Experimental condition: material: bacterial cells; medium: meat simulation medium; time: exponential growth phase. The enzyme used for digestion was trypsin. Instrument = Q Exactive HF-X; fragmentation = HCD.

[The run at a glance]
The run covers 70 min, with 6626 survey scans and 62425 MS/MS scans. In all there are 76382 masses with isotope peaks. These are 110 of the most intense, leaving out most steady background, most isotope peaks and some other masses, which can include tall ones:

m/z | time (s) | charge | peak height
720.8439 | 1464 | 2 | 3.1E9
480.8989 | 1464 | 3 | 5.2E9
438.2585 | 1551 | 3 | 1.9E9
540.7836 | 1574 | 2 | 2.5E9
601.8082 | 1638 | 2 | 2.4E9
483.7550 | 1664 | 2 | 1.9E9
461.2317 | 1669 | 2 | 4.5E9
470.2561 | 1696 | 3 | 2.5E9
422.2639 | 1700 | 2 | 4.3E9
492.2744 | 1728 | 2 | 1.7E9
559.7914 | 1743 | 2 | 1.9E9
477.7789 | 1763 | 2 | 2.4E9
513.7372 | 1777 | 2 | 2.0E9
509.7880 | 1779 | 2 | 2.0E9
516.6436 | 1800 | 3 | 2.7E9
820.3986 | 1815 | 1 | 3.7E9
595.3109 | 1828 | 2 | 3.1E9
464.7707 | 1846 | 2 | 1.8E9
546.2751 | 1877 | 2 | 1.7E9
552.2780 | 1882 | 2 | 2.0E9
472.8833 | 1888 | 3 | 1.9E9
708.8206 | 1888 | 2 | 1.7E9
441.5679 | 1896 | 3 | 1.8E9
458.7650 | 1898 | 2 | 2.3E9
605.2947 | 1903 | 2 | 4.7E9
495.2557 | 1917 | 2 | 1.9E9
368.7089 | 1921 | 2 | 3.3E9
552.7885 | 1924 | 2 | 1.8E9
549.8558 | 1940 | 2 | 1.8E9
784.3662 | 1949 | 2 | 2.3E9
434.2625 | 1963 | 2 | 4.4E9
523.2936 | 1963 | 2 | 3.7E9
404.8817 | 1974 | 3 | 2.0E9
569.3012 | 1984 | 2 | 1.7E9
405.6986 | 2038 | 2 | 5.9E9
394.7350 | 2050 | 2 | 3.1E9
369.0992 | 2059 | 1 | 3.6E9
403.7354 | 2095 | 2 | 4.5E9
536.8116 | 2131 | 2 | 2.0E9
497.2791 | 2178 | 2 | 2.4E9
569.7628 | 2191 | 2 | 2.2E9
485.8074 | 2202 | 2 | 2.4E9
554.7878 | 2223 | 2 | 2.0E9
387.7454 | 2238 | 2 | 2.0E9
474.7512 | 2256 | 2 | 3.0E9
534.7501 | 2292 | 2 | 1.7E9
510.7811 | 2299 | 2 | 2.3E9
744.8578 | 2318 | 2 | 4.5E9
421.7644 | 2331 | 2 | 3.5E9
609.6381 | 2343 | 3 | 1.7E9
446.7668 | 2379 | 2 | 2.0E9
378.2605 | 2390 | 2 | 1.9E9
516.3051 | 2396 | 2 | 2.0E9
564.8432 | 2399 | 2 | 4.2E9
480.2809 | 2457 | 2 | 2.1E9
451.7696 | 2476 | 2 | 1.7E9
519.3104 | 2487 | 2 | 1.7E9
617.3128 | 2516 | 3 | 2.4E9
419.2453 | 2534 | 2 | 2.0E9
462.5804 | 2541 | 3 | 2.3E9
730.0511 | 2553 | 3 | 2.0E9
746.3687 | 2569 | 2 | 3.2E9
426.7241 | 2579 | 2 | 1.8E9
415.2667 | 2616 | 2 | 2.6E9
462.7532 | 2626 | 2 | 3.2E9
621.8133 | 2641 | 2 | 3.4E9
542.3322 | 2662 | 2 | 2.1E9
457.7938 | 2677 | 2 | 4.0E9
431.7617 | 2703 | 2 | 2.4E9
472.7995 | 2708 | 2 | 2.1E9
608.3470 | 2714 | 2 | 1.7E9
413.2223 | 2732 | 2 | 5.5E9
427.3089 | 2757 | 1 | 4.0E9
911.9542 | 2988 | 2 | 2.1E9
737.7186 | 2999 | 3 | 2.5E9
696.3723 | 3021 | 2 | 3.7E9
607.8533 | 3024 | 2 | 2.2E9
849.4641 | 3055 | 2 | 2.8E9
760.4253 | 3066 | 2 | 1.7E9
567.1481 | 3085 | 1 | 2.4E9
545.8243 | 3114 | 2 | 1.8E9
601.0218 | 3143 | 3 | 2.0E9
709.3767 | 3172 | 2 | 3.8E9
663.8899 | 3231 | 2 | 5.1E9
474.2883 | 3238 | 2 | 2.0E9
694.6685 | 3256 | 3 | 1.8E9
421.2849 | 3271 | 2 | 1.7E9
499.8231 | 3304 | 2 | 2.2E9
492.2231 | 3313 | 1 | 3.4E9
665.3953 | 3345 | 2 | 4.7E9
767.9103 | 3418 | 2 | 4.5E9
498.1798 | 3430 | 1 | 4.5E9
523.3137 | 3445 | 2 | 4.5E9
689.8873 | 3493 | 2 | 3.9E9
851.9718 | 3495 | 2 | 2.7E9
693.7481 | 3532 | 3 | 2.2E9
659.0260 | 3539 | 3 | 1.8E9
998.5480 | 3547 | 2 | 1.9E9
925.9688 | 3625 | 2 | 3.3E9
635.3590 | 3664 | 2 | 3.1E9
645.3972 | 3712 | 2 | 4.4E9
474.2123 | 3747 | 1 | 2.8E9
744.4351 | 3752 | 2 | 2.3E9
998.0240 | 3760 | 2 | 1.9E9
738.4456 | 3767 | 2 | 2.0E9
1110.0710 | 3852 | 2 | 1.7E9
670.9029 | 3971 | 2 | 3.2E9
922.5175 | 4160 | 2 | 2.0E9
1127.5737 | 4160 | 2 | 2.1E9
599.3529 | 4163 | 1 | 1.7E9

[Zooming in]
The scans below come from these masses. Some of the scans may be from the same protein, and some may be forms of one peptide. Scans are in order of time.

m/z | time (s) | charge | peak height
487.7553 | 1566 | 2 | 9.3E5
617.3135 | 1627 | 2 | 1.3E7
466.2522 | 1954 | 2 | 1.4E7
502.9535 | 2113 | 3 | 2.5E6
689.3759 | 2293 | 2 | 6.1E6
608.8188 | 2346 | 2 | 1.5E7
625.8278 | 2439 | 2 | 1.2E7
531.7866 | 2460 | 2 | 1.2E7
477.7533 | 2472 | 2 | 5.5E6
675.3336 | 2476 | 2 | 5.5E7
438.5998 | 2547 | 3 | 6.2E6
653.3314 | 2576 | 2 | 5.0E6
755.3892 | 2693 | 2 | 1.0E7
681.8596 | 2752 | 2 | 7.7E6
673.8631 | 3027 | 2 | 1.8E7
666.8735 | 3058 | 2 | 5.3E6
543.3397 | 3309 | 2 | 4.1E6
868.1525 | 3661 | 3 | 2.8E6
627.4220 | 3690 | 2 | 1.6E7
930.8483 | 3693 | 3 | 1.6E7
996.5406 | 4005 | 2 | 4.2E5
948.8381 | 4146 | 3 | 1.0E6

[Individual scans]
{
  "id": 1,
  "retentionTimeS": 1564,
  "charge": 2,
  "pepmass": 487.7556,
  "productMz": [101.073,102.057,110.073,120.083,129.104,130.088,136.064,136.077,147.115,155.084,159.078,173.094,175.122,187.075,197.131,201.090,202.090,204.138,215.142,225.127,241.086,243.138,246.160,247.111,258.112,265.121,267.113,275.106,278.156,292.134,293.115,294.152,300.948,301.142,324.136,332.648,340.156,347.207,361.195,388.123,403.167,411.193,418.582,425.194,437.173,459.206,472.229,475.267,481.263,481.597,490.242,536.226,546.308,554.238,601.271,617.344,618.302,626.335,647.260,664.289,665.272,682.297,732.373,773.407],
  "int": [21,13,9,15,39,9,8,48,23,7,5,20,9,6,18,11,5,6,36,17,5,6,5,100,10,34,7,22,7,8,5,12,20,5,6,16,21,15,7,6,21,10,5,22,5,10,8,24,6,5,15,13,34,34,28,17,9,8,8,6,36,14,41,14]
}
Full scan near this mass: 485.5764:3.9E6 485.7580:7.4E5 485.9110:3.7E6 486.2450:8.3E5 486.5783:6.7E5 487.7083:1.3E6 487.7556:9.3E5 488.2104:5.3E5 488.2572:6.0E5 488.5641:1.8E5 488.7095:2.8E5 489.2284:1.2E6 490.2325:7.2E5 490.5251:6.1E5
Proposed peptide: ELDAAQTAR
ID confidence: 0.99
Other contenders: none
Ion assignments: y1 = 175.122, y2 = 246.160, y3 = 347.207, y4 = 475.267, y5 = 546.308, y6 = 617.344, y7 = 732.373, b2 = 243.138, b2-H2O = 225.127, b3-H2O = 340.156, b4-H2O = 411.193, a1 = 102.057, a2 = 215.142, int(DAA) = 258.112, imm Q = 101.073

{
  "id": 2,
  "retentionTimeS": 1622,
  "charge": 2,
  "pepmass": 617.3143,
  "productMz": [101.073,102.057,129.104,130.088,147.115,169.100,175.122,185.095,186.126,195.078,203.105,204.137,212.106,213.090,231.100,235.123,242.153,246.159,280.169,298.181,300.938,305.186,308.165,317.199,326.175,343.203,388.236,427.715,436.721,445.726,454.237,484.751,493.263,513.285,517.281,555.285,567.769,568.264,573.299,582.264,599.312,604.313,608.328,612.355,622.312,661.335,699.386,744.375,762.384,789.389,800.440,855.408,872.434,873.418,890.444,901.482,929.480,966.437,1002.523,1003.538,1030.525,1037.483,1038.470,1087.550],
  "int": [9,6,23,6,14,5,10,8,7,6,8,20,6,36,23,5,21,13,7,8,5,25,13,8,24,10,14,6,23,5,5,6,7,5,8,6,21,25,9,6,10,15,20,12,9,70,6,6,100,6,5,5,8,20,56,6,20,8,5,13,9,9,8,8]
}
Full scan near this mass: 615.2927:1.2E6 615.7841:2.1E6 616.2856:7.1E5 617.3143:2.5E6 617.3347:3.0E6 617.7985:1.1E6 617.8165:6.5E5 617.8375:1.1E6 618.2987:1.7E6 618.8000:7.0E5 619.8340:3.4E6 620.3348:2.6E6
Proposed peptide: ETIQTGSEAAAR
ID confidence: 0.99
Other contenders: none
Ion assignments: y1 = 175.122, y2 = 246.159, y3 = 317.199, y4 = 388.236, y5 = 517.281, y6 = 604.313, y7 = 661.335, y8 = 762.384, y9 = 890.444, y9^2 = 445.726, y10 = 1003.538, b2 = 231.100, b5 = 573.299, y8-H2O = 744.375, y9-H2O = 872.434, y9-NH3 = 873.418, y9-H2O^2 = 436.721, y10-H2O^2 = 493.263, y11-NH3 = 1087.550, b2-H2O = 213.090, b3-H2O = 326.175, b4-H2O = 454.237, b5-H2O = 555.285, a1 = 102.057, a2 = 203.105, int(IQ) = 242.153, int(TIQ) = 343.203, imm Q = 101.073

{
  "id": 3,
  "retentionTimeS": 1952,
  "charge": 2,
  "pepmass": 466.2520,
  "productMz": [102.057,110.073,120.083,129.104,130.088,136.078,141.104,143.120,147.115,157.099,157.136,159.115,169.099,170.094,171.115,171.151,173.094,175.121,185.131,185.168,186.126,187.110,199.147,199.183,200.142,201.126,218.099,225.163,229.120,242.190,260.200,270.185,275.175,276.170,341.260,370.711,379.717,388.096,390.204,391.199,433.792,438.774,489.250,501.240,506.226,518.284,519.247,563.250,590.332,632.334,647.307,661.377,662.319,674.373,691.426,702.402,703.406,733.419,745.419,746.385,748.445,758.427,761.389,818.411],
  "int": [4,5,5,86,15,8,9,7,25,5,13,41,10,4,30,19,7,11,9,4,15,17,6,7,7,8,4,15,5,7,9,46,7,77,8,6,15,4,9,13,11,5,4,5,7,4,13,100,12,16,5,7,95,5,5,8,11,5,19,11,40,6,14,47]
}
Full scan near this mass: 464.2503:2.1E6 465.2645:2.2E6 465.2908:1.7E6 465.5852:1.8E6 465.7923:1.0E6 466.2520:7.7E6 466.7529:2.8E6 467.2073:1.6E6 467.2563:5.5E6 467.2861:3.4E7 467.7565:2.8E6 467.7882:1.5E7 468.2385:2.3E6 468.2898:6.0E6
Proposed peptide: LGVVGDDTR
ID confidence: 0.99
Other contenders: none
Ion assignments: y1 = 175.121, y2 = 276.170, y3 = 391.199, y4 = 506.226, y5 = 563.250, y6 = 662.319, y7 = 761.389, y8 = 818.411, b2 = 171.115, b3 = 270.185, a2 = 143.120, a3 = 242.190, int(GV-CO) = 129.104, int(GV) = 157.099, int(VV-CO) = 171.151, int(VV) = 199.147

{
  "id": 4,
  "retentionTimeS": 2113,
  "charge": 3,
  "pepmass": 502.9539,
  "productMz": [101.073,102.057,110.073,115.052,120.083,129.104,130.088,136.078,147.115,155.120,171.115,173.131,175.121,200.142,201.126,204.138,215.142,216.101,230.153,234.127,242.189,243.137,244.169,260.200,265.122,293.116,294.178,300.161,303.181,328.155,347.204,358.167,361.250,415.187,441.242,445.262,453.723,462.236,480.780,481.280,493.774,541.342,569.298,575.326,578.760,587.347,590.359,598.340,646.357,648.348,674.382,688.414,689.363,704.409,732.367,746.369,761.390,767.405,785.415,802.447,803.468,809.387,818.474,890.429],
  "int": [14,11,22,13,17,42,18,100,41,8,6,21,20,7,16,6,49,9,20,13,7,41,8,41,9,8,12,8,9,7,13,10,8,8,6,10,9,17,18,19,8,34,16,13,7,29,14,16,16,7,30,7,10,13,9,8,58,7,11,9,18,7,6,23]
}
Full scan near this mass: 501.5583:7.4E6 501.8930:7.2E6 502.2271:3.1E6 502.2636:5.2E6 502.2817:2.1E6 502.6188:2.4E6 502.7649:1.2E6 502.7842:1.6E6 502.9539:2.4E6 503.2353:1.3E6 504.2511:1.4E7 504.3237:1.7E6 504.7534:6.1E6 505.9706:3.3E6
Proposed peptide: KIVEAYQSPETIK with an M+1 precursor
ID confidence: 0.99
Other contenders: none
Ion assignments: y1 = 147.115, y2 = 260.200, y3 = 361.250, y5 = 587.347, y5^2 = 294.178, y6 = 674.382, y7 = 802.447, b2 = 242.189, b5 = 541.342, b6 = 704.409, y1-H2O = 129.104, y1-NH3 = 130.088, y7-NH3 = 785.415, int(VEA) = 300.161, int(PET) = 328.155, int(SPET) = 415.187, int(PETI) = 441.242, imm Q = 101.073, imm E = 102.057, imm Y = 136.078

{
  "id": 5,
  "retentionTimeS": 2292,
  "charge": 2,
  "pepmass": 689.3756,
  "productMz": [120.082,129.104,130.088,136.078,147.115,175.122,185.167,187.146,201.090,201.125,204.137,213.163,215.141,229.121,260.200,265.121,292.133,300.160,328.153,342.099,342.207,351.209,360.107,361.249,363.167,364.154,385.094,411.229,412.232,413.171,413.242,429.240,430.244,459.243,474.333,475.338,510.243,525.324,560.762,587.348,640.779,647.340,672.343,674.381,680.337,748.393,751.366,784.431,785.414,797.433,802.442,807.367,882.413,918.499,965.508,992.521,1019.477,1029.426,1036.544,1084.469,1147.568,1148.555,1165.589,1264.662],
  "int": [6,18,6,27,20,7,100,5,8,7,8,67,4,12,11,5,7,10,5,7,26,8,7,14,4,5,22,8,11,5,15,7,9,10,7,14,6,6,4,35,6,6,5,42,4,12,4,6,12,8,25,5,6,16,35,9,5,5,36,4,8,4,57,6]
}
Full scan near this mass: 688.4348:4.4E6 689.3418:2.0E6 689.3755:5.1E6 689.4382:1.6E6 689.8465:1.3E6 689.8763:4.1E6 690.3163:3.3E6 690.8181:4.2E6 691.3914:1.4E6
Proposed peptide: IVEAYQSPETIK
ID confidence: 0.99
Other contenders: none
Ion assignments: y1 = 147.115, y2 = 260.200, y3 = 361.249, y5 = 587.348, y6 = 674.381, y7 = 802.442, y8 = 965.508, y9 = 1036.544, y10 = 1165.589, y11 = 1264.662, b2 = 213.163, b3 = 342.207, b4 = 413.242, y1-H2O = 129.104, y1-NH3 = 130.088, y7-H2O = 784.431, y7-NH3 = 785.414, y10-H2O = 1147.568, y10-NH3 = 1148.555, a2 = 185.167, int(TI-CO) = 187.146, int(EA) = 201.090, int(VE-CO) = 201.125, int(TI) = 215.141, int(VE) = 229.121, int(YQ) = 292.133, int(VEA) = 300.160, int(PET) = 328.153, int(EAY) = 364.154, imm Y = 136.078
Likely also present: VC(+57.02)THMADVDFGK (2+), giving y2 = 204.137, y3 = 351.209, y6 = 680.337, y8 = 882.413, y9 = 1019.477, b9 = 1029.426

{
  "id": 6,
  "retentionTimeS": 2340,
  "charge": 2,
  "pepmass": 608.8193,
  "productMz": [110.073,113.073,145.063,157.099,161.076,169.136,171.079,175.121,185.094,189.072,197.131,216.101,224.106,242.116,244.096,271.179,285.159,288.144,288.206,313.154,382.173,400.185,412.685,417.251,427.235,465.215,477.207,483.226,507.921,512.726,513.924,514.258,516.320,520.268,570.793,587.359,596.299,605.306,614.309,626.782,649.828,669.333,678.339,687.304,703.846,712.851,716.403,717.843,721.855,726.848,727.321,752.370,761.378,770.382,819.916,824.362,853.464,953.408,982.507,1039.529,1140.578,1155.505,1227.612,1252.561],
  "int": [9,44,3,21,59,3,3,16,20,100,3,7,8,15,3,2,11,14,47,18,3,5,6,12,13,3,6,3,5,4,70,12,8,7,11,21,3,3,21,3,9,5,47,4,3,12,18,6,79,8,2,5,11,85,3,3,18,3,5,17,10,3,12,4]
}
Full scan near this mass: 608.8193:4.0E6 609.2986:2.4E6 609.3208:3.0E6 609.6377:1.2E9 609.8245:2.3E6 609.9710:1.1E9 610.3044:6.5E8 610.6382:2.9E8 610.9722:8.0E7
Proposed peptide: NEAGLMIGQQR
ID confidence: 0.40
Other contenders: none
Ion assignments: y1 = 175.121, b2 = 244.096, a2 = 216.101

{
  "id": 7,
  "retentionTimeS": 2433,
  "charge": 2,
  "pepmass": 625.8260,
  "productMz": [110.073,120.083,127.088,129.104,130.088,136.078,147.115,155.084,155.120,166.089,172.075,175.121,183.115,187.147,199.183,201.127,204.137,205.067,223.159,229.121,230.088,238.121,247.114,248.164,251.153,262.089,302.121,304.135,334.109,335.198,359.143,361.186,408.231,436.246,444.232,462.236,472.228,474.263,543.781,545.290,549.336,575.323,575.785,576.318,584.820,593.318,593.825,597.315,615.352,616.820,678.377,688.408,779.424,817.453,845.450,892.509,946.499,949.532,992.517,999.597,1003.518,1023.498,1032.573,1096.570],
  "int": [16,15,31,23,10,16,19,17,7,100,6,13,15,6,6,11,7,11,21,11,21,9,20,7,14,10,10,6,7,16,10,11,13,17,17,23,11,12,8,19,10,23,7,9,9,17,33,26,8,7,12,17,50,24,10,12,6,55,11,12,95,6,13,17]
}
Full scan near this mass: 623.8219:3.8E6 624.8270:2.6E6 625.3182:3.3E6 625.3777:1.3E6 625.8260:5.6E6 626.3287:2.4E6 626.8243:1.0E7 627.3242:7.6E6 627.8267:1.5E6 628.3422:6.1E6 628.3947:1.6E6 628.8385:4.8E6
Proposed peptide: GPM(+15.99)GLTELTSTK
ID confidence: 0.99
Other contenders: none
Ion assignments: y1 = 147.115, y2 = 248.164, y3 = 335.198, y4 = 436.246, y5 = 549.336, y6 = 678.377, y7 = 779.424, y8 = 892.509, y9 = 949.532, y10 = 1096.570, y11^2 = 597.315, b2 = 155.084, b3 = 302.121, b4 = 359.143, b5 = 472.228, y1-H2O = 129.104, y1-NH3 = 130.088, y10-CH4SO = 1032.573, b3-CH4SO = 238.121, b5-CH4SO = 408.231, a2 = 127.088, a5 = 444.232, p-CH4SO^2 = 593.825, p-H2O^2 = 616.820
Likely also present: VM(+15.99)GEELLTGER (2+), giving y1 = 175.121, b2 = 247.114, b3 = 304.135, y3 = 361.186, y4 = 462.236, y5 = 575.323, y6 = 688.408, y7 = 817.453, y8 = 946.499, y9 = 1003.518

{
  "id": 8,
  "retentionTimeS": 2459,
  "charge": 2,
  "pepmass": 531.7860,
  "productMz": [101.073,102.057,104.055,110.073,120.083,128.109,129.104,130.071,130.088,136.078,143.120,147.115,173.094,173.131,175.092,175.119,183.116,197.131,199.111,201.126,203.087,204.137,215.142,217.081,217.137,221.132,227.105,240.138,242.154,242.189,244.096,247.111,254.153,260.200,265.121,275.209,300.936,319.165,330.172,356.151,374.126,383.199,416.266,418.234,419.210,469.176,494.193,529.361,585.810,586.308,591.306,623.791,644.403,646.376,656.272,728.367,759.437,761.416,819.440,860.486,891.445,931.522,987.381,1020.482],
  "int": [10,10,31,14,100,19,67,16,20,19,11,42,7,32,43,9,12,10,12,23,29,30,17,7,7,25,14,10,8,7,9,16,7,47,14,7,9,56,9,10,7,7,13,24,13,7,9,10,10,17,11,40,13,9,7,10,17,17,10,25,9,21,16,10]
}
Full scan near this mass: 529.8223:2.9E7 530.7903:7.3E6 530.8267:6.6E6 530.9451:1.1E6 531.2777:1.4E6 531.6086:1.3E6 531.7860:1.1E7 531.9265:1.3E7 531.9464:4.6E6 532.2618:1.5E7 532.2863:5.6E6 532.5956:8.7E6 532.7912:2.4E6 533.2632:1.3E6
Proposed peptide: MATDIIVN(+0.98)GK
ID confidence: 0.99
Other contenders: none
Ion assignments: y1 = 147.115, y2 = 204.137, y3 = 319.165, y4 = 418.234, y6 = 644.403, y7 = 759.437, y8 = 860.486, y9 = 931.522, b2 = 203.087, y1-H2O = 129.104, y1-NH3 = 130.088, a2 = 175.092, int(TDI) = 330.172, imm M = 104.055

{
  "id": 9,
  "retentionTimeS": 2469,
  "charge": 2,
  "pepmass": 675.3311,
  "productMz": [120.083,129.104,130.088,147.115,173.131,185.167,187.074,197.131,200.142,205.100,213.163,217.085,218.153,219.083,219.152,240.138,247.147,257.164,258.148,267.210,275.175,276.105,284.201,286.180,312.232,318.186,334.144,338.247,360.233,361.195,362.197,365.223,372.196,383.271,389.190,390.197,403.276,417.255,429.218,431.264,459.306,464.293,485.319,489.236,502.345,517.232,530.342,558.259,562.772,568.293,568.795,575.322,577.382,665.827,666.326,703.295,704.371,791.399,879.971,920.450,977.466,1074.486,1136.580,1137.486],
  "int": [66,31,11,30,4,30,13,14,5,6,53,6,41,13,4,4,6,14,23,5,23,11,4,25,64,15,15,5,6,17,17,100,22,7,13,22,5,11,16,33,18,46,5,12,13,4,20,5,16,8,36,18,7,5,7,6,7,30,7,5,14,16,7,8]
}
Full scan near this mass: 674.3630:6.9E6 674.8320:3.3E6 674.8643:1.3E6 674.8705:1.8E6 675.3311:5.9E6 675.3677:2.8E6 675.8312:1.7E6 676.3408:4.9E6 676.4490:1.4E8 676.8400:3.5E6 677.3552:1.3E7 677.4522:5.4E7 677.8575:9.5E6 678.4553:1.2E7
Proposed peptide: QLMGESEGKN(+0.98)QK
ID confidence: 0.99
Other contenders: none
Ion assignments: y1 = 147.115, y2 = 275.175, y5 = 575.322, y6 = 704.371, y7 = 791.399, y8 = 920.450, y9 = 977.466, y9^2 = 489.236, y1-H2O = 129.104, y1-NH3 = 130.088, y2-H2O = 257.164, y2-NH3 = 258.148, y3-H2O = 372.196, p-H2O^2 = 666.326

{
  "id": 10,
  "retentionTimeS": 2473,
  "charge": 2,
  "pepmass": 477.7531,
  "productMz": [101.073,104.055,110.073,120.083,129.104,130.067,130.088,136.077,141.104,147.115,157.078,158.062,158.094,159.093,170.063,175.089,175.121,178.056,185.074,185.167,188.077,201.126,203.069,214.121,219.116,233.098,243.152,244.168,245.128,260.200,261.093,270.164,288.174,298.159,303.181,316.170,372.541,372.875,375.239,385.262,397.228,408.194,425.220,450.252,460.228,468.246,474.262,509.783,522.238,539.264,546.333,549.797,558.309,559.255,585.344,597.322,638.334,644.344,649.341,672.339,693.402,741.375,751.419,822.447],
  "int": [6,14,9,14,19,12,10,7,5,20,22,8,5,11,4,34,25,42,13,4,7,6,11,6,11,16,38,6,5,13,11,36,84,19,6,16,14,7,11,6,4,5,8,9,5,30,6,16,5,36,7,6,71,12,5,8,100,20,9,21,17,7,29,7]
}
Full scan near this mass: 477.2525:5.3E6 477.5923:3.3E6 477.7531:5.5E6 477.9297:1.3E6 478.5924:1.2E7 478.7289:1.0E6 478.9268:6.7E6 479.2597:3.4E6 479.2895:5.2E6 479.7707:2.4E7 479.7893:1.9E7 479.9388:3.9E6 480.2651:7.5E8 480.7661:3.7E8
Proposed peptide: MEFSAQIK with an M+1 precursor
ID confidence: 0.85
Other contenders: none
Ion assignments: y1 = 147.115, y2 = 260.200, y5 = 546.333, y6 = 693.402, y7 = 822.447, b2 = 261.093, y1-H2O = 129.104, y1-NH3 = 130.088, a2 = 233.098, p-H2O^2 = 468.246, imm Q = 101.073, imm M = 104.055, imm F = 120.083

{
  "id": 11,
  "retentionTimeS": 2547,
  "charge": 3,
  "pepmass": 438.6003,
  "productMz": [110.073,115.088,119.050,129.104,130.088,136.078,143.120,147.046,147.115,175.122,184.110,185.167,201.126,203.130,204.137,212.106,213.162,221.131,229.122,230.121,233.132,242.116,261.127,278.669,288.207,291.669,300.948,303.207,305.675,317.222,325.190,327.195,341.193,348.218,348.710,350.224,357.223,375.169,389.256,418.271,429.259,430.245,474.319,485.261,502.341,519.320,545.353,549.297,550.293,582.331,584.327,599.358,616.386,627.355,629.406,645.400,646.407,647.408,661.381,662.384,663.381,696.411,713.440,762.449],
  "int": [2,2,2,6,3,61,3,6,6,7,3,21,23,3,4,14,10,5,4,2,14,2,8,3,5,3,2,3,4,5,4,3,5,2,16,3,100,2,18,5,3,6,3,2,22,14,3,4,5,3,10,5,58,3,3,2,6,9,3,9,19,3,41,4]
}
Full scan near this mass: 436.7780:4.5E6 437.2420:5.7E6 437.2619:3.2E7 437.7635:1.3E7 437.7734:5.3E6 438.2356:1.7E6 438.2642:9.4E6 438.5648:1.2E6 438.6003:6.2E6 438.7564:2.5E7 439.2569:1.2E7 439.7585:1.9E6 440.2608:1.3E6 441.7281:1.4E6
Proposed peptide: VLHYAPITTGLK with an M+1 precursor
ID confidence: 0.99
Other contenders: none
Ion assignments: y1 = 147.115, y3 = 317.222, y4 = 418.271, y5 = 519.320, b2 = 213.162, b3 = 350.224, b5 = 584.327, b6^2 = 341.193, y1-H2O = 129.104, y1-NH3 = 130.088, y4-NH3^2 = 201.126, a2 = 185.167, imm H = 110.073, imm Y = 136.078

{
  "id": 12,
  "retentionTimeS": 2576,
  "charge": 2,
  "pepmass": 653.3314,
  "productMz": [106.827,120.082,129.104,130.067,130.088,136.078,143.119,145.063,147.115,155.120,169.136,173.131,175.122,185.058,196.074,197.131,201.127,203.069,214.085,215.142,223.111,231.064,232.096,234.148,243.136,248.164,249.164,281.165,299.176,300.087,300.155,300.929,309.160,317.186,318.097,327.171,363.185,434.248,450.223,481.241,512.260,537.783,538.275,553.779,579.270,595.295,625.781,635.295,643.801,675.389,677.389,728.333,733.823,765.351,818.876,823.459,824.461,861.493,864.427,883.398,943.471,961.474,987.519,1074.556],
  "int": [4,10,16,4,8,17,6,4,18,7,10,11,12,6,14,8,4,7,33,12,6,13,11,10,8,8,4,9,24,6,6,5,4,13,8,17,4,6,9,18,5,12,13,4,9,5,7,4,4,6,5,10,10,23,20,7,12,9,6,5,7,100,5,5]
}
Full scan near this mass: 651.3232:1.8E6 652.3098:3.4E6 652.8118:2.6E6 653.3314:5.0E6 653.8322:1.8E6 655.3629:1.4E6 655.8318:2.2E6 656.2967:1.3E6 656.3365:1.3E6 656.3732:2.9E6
Proposed peptide: GSSIPVWETDSK
ID confidence: 0.99
Other contenders: none
Ion assignments: y1 = 147.115, y2 = 234.148, y4 = 450.223, y5 = 579.270, y6 = 765.351, y7 = 864.427, y8 = 961.474, y8^2 = 481.241, y9 = 1074.556, y9^2 = 537.783, b2 = 145.063, b3 = 232.096, y1-H2O = 129.104, y1-NH3 = 130.088, y8-H2O = 943.471, b3-H2O = 214.085, b4-H2O = 327.171, int(PV-CO) = 169.136, int(SI-CO) = 173.131, int(DS-H2O) = 185.058, int(PV) = 197.131, int(SI) = 201.127, int(DS) = 203.069, int(PVWE) = 512.260, int(PVWETD) = 728.333

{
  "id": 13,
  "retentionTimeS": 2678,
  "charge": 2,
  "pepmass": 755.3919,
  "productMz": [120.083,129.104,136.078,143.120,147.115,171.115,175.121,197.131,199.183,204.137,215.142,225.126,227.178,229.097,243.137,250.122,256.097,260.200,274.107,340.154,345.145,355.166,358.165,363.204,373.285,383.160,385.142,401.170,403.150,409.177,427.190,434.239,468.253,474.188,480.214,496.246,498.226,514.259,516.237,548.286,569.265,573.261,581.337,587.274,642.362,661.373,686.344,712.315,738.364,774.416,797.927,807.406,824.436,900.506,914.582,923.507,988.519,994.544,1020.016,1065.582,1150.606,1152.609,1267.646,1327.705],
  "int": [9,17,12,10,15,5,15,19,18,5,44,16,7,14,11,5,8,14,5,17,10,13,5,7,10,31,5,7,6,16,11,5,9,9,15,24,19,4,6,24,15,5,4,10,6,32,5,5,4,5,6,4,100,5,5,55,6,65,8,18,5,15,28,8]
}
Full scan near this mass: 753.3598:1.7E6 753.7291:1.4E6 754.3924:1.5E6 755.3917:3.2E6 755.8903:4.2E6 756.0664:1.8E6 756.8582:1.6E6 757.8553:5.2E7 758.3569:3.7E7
Proposed peptide: EIDSAAVYINASTR
ID confidence: 0.99
Other contenders: none
Ion assignments: y1 = 175.121, y3 = 363.204, y4 = 434.239, y5 = 548.286, y6 = 661.373, y7 = 824.436, y8 = 923.507, y9 = 994.544, y10 = 1065.582, y11 = 1152.609, y12 = 1267.646, b2 = 243.137, b3 = 358.165, b5 = 516.237, b6 = 587.274, b7 = 686.344, y7-NH3 = 807.406, b2-H2O = 225.126, b3-H2O = 340.154, b4-H2O = 427.190, b5-H2O = 498.226, b6-H2O = 569.265, a2 = 215.142, int(AV-CO) = 143.120, int(AV) = 171.115, int(DSA-H2O) = 256.097, int(DSA) = 274.107, int(DSAA) = 345.145, imm Y = 136.078

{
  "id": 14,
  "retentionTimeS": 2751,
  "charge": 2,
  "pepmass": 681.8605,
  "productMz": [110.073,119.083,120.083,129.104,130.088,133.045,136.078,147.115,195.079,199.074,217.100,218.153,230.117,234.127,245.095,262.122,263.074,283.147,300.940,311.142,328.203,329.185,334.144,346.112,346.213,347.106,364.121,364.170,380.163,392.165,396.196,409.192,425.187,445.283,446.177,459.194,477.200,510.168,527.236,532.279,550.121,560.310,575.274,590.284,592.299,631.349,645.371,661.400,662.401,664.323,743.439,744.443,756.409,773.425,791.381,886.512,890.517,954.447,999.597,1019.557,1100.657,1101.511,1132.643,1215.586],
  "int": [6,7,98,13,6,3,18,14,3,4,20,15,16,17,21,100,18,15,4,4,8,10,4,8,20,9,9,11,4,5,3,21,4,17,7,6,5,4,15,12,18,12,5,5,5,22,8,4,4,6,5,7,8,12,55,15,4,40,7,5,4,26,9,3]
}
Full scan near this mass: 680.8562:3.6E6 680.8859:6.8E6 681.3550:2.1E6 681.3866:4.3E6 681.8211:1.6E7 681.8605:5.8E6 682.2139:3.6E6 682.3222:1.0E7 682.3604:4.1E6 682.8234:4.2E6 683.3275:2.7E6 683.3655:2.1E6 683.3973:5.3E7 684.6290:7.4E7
Proposed peptide: M(+15.99)DTLIQLGEQAK
ID confidence: 0.99
Other contenders: none
Ion assignments: y1 = 147.115, y2 = 218.153, y3 = 346.213, y5 = 532.279, y6 = 645.371, y7 = 773.425, y8 = 886.512, y9 = 999.597, b2 = 263.074, b3 = 364.121, y1-H2O = 129.104, y1-NH3 = 130.088, y3-H2O = 328.203, y3-NH3 = 329.185, b2-CH4SO = 199.074, b3-H2O = 346.112, b4-H2O = 459.194
Likely also present: FNFYC(+57.02)ADVQAK (2+), giving b2 = 262.122, b3 = 409.192, y4 = 445.283, y5 = 560.310, y6 = 631.349, y7 = 791.381, y8 = 954.447, y9 = 1101.511

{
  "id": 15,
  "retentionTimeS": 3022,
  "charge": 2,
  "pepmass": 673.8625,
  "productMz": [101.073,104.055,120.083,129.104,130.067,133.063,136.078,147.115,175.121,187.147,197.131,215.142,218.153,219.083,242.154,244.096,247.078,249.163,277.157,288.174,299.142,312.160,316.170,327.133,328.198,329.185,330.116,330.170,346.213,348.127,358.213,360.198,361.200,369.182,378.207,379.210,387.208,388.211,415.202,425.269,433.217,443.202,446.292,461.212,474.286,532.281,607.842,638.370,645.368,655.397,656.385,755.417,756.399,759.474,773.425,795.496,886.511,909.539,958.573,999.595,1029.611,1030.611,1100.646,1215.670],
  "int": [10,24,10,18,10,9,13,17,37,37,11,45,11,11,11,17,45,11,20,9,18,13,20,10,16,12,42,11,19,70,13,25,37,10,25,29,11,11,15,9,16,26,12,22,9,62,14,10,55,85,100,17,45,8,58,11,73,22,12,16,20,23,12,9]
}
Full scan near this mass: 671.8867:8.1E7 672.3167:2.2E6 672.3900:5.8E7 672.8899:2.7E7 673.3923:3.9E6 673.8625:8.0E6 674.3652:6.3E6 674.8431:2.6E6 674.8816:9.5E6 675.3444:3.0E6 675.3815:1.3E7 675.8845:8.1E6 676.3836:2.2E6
Relative to scan 14, this peptide measures about 16.00 Da lighter. Recurring here: that scan's y1, y2, y3, y5, y6, y7, y8 and y9. Shifted by that mass: scan 14's b2 to 247.078, b3 to 348.127.
Proposed peptide: MDTLIQLGEQAK
ID confidence: 0.99
Other contenders: none
Ion assignments: y1 = 147.115, y2 = 218.153, y3 = 346.213, y5 = 532.281, y6 = 645.368, y7 = 773.425, y8 = 886.511, y9 = 999.595, y10 = 1100.646, y11 = 1215.670, b2 = 247.078, b3 = 348.127, b4 = 461.212, y1-H2O = 129.104, y3-NH3 = 329.185, y7-H2O = 755.417, y7-NH3 = 756.399, y7-H2O^2 = 378.207, b3-H2O = 330.116, b4-H2O = 443.202, a2 = 219.083, a4 = 433.217, int(TL-CO) = 187.147, int(TL-H2O) = 197.131, int(TL) = 215.142, int(IQ) = 242.154, int(DTL-H2O) = 312.160, int(DTL) = 330.170, imm Q = 101.073, imm M = 104.055

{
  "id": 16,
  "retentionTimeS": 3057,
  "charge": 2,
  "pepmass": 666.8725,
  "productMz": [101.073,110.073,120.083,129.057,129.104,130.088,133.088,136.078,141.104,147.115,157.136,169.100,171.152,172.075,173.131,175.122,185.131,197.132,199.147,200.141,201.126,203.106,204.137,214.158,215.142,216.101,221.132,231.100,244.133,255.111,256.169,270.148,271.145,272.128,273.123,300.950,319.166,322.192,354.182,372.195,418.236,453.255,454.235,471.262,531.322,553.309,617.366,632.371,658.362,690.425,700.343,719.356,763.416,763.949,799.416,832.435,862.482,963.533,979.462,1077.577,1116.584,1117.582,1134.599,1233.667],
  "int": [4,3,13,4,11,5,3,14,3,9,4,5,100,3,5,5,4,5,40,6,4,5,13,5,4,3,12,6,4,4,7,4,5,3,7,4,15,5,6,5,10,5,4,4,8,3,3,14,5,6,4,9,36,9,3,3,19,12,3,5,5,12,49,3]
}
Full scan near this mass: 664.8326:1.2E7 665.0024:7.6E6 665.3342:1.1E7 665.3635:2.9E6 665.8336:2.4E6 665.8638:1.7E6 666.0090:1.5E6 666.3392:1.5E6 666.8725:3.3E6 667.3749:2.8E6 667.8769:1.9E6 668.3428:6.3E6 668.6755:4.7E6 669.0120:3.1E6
Proposed peptide: VVGNTVMTLVDGK
ID confidence: 0.99
Other contenders: none
Ion assignments: y1 = 147.115, y2 = 204.137, y3 = 319.166, y4 = 418.236, y5 = 531.322, y6 = 632.371, y7 = 763.416, y8 = 862.482, y9 = 963.533, y10 = 1077.577, y11 = 1134.599, y12 = 1233.667, b2 = 199.147, b3 = 256.169, b5 = 471.262, y1-H2O = 129.104, y1-NH3 = 130.088, y11-H2O = 1116.584, y11-NH3 = 1117.582, b5-H2O = 453.255, b5-NH3 = 454.235, b6-NH3 = 553.309, a2 = 171.152, p-NH3^2 = 658.362, int(GN) = 172.075, int(TV-CO) = 173.131, int(TL-H2O) = 197.132, int(TV) = 201.126, int(TL) = 215.142, int(NT) = 216.101, int(GNT-H2O) = 255.111, int(VGN) = 271.145, int(VDG) = 272.128, int(GNT) = 273.123, int(VGNT) = 372.195

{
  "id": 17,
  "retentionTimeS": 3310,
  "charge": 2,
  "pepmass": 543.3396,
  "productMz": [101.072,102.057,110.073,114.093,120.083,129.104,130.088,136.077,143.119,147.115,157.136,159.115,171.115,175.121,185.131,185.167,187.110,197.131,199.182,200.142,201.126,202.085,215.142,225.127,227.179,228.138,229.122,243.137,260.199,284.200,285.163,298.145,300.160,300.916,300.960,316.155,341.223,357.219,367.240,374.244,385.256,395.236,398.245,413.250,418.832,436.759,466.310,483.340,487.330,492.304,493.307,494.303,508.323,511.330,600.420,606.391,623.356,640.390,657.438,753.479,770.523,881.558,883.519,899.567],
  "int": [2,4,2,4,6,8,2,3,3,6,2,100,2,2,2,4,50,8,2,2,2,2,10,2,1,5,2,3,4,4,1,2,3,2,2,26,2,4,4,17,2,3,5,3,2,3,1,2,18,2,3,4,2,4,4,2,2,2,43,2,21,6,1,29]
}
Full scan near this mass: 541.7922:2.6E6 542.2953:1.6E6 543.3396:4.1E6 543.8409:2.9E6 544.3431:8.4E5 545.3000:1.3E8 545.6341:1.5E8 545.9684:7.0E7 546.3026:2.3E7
Proposed peptide: SVEIGLINLK
ID confidence: 0.99
Other contenders: none
Ion assignments: y1 = 147.115, y2 = 260.199, y3 = 374.244, y4 = 487.330, y5 = 600.420, y6 = 657.438, y7 = 770.523, y8 = 899.567, b2 = 187.110, b3 = 316.155, y1-H2O = 129.104, y1-NH3 = 130.088, y3-NH3 = 357.219, y8-H2O = 881.558, b3-H2O = 298.145, a2 = 159.115, int(IG-CO) = 143.119, int(IG) = 171.115, int(LI-CO) = 199.182, int(IN-CO) = 200.142, int(VE-CO) = 201.126, int(EI-CO) = 215.142, int(EI-H2O) = 225.127, int(LI) = 227.179, int(IN) = 228.138, int(VE) = 229.122, int(EI) = 243.137, int(IGL) = 284.200, int(EIG) = 300.160, int(LIN) = 341.223, int(GLIN) = 398.245, imm E = 102.057

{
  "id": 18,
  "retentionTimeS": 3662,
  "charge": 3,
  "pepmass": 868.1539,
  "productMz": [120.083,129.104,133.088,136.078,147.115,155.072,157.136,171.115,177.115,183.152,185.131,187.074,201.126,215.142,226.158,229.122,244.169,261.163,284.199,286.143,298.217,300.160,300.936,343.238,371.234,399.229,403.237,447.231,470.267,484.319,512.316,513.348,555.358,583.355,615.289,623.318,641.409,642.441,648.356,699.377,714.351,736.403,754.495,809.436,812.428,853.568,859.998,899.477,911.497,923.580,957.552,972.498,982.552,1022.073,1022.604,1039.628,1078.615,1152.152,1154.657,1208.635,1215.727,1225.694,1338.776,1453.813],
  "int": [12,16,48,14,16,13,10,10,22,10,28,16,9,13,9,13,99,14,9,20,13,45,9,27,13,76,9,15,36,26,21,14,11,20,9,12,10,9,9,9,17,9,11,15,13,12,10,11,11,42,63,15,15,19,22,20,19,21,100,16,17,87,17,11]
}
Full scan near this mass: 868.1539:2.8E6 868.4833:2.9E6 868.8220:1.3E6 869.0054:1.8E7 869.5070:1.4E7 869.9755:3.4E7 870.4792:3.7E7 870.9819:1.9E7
Proposed peptide: DAIFLEPIDGTSKPYINIIVANAK
ID confidence: 0.90
Other contenders: none
Ion assignments: y1 = 147.115, y4 = 403.237, y11 = 1215.727, y18^2 = 957.552, y19^2 = 1022.073, y20^2 = 1078.615, y21^2 = 1152.152, b2 = 187.074, b3 = 300.160, b4 = 447.231, y1-H2O = 129.104, y2-NH3 = 201.126, int(IVA) = 284.199, int(IDG) = 286.143, imm F = 120.083, imm Y = 136.078

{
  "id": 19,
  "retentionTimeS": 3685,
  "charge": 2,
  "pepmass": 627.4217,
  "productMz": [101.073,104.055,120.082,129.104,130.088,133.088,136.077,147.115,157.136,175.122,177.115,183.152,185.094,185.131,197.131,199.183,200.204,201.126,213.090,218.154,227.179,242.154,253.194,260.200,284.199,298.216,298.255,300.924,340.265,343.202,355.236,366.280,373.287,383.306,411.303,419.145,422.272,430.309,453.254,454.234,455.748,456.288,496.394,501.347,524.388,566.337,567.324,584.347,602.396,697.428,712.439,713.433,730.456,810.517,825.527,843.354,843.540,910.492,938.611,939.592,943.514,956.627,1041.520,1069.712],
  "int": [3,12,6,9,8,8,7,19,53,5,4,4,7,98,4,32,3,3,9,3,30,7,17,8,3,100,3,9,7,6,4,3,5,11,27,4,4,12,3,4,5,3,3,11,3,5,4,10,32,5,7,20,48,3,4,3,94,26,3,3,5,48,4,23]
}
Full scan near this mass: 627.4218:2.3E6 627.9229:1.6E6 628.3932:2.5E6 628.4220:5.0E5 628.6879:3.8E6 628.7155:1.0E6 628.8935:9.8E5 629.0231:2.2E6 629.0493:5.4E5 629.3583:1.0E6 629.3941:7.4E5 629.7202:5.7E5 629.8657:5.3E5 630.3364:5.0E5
Proposed peptide: ALLLLQTAGLIK
ID confidence: 0.99
Other contenders: none
Ion assignments: y1 = 147.115, y2 = 260.200, y3 = 373.287, y4 = 430.309, y5 = 501.347, y6 = 602.396, y7 = 730.456, y8 = 843.540, y8^2 = 422.272, y9 = 956.627, y10 = 1069.712, b2 = 185.131, b3 = 298.216, b4 = 411.303, b5 = 524.388, y1-H2O = 129.104, y1-NH3 = 130.088, y7-H2O = 712.439, y7-NH3 = 713.433, y8-H2O = 825.527, y9-H2O = 938.611, y9-NH3 = 939.592, a2 = 157.136, a4 = 383.306, a5 = 496.394, int(LL-CO) = 199.183, int(LL) = 227.179, int(LQ) = 242.154, int(GLI) = 284.199, int(LLL) = 340.265, int(LQT) = 343.202, int(LLQ) = 355.236, int(LLQT) = 456.288, imm Q = 101.073

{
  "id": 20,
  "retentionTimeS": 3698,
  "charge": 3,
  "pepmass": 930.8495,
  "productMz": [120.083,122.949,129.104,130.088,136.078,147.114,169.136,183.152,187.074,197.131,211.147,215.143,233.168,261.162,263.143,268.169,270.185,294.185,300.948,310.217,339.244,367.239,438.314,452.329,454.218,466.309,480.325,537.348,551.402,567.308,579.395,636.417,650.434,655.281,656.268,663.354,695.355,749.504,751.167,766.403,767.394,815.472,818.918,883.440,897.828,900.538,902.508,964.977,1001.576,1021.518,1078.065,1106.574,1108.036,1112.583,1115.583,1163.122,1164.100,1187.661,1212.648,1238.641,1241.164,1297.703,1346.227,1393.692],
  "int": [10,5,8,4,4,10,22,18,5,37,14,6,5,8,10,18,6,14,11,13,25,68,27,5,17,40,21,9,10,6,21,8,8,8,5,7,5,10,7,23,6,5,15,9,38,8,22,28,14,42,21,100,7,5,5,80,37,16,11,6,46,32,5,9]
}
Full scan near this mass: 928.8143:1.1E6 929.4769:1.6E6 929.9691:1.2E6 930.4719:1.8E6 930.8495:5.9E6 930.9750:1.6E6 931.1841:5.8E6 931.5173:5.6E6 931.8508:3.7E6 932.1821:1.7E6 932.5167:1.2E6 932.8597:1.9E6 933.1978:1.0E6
Proposed peptide: VPLGVIGIIYESRPNVTTDAGALC(+57.02)FK
ID confidence: 0.99
Other contenders: none
Ion assignments: y1 = 147.114, y2 = 294.185, y3 = 454.218, y4 = 567.308, y7 = 766.403, y13 = 1393.692, y15^2 = 818.918, y16^2 = 883.440, y17^2 = 964.977, y18^2 = 1021.518, y19^2 = 1078.065, y20^2 = 1106.574, y21^2 = 1163.122, y22^2 = 1212.648, y23^2 = 1241.164, y24^2 = 1297.703, y25^2 = 1346.227, y25^3 = 897.828, b2 = 197.131, b3 = 310.217, b4 = 367.239, b5 = 466.309, b6 = 579.395, b7 = 636.417, b8 = 749.504, y1-H2O = 129.104, y1-NH3 = 130.088, a2 = 169.136, a4 = 339.244, a5 = 438.314, a6 = 551.402, int(PL-CO) = 183.152, int(DA) = 187.074, int(PL) = 211.147, int(PLG) = 268.169, int(LGV) = 270.185, int(PLGVI) = 480.325, int(PLGVIG) = 537.348, imm F = 120.083, imm Y = 136.078

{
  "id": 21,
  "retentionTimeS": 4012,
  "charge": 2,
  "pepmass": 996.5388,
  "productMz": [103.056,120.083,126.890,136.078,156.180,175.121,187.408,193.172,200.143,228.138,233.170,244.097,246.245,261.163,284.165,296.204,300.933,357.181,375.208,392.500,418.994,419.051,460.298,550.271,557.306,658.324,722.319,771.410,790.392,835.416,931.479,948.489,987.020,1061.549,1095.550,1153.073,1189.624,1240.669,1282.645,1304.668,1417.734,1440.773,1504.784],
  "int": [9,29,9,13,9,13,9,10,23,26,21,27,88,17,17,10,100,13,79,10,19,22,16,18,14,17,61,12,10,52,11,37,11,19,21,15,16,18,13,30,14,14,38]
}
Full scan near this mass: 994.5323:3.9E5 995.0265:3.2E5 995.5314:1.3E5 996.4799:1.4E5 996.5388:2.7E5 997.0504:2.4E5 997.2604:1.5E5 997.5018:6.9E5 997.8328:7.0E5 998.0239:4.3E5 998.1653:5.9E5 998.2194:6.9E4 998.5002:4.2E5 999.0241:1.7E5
Proposed peptide: LFNISLDQLILGDDIM(+15.99)R
ID confidence: 0.99
Other contenders: none
Ion assignments: y1 = 175.121, y4 = 550.271, y6 = 722.319, y7 = 835.416, y8 = 948.489, y9 = 1061.549, y10 = 1189.624, y11 = 1304.668, y12 = 1417.734, y13 = 1504.784, b2 = 261.163, b3 = 375.208, b8 = 931.479, y6-CH4SO = 658.324, y7-CH4SO = 771.410, y11-CH4SO = 1240.669, y13-CH4SO = 1440.773, b5-H2O = 557.306, a2 = 233.170, int(LDQ) = 357.181, imm F = 120.083

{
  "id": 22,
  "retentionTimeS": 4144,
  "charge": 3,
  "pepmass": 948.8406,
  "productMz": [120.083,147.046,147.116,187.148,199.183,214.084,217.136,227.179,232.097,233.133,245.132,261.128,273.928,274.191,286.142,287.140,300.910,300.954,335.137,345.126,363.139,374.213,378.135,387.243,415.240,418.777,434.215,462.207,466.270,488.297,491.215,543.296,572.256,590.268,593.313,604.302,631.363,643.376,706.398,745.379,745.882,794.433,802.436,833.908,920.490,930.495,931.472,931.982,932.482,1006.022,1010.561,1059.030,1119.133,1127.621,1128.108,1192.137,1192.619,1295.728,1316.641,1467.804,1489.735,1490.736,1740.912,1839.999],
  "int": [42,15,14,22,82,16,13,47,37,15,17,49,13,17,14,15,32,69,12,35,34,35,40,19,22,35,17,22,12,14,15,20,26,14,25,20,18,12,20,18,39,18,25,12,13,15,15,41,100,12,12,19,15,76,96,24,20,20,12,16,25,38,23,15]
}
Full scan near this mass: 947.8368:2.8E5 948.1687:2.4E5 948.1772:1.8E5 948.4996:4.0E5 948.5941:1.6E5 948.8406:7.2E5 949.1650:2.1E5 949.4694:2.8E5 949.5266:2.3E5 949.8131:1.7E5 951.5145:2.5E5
Proposed peptide: SGSMVGAPFGIVGSETAFQLLYTHFVK with an M+1 precursor
ID confidence: 0.90
Other contenders: none
Ion assignments: y1 = 147.116, y5 = 631.363, y6 = 794.433, y10 = 1295.728, y12 = 1467.804, y15 = 1740.912, y16 = 1839.999, y16^2 = 920.490, y20^2 = 1127.621, b3 = 232.097, b4 = 363.139, b5 = 462.207, b7 = 590.268, b3-H2O = 214.084, b4-H2O = 345.126, b7-H2O = 572.256, a5 = 434.215, int(PFGI) = 415.240, imm F = 120.083

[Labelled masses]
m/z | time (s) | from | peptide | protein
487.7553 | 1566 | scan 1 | ELDAAQTAR | Lipoprotein (A0AAW9JQH6)
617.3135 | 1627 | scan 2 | ETIQTGSEAAAR | pyrC
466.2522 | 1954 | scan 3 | LGVVGDDTR | Lipoprotein (A0AAW9JQH6)
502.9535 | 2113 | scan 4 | KIVEAYQSPETIK with an M+1 precursor | Lipoprotein (A0AAW9JQH6)
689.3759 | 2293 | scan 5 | IVEAYQSPETIK | Lipoprotein (A0AAW9JQH6)
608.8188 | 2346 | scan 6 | NEAGLMIGQQR (only a guess) | proA, if the peptide is right
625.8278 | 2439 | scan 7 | GPM(+15.99)GLTELTSTK | proA
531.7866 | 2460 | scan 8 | MATDIIVN(+0.98)GK | proA
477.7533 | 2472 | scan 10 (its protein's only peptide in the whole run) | MEFSAQIK with an M+1 precursor | DUF3955 domain-containing protein (A0AAW9JZG4) (rests on one peptide)
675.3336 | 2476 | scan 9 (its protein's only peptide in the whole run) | QLMGESEGKN(+0.98)QK | pgi (rests on one peptide)
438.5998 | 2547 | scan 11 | VLHYAPITTGLK with an M+1 precursor | pyrC
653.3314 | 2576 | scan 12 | GSSIPVWETDSK | Lipoprotein (A0AAW9JQH6)
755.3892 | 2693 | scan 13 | EIDSAAVYINASTR | proA
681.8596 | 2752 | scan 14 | M(+15.99)DTLIQLGEQAK | proA
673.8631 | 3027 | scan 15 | MDTLIQLGEQAK | proA
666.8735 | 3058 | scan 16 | VVGNTVMTLVDGK | pyrC
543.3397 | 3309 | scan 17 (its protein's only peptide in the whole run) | SVEIGLINLK | Sugar phosphate isomerase/epimerase (A0AAW9JP67) (rests on one peptide)
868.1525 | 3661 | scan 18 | DAIFLEPIDGTSKPYINIIVANAK | Lipoprotein (A0AAW9JQH6)
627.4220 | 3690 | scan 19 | ALLLLQTAGLIK | Lipoprotein (A0AAW9JQH6)
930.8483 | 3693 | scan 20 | VPLGVIGIIYESRPNVTTDAGALC(+57.02)FK | proA
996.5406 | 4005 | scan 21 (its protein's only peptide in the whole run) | LFNISLDQLILGDDIM(+15.99)R | DUF3955 domain-containing protein (A0AAW9JZG4) (rests on one peptide)
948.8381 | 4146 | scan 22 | SGSMVGAPFGIVGSETAFQLLYTHFVK with an M+1 precursor | pyrC

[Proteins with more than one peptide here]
- Scans 1, 3, 4, 5, 12, 18 and 19: 7 peptides of Lipoprotein (RAK27_09635, A0AAW9JQH6). These scans cover residues 40-48, 148-159, 184-192, 217-240, 249-261 and 269-280 of its 280 residues.
- Scans 2, 11, 16 and 22: 4 peptides of Dihydroorotase (pyrC, A0AAW9JZ72). These scans cover residues 74-85, 122-133, 317-343 and 409-421 of its 425 residues.
- Scans 7, 8, 13, 14, 15 and 20: 5 peptides of Gamma-glutamyl phosphate reductase (proA, A0AAW9JQR3). These scans cover residues 1-12, 112-137, 239-248, 356-369 and 393-404 of its 414 residues. Scan 6 may belong here too.
- Scans 10 and 21: 2 peptides of DUF3955 domain-containing protein (RAK27_10060, A0AAW9JZG4). These scans cover residues 1-8 and 53-69 of its 146 residues.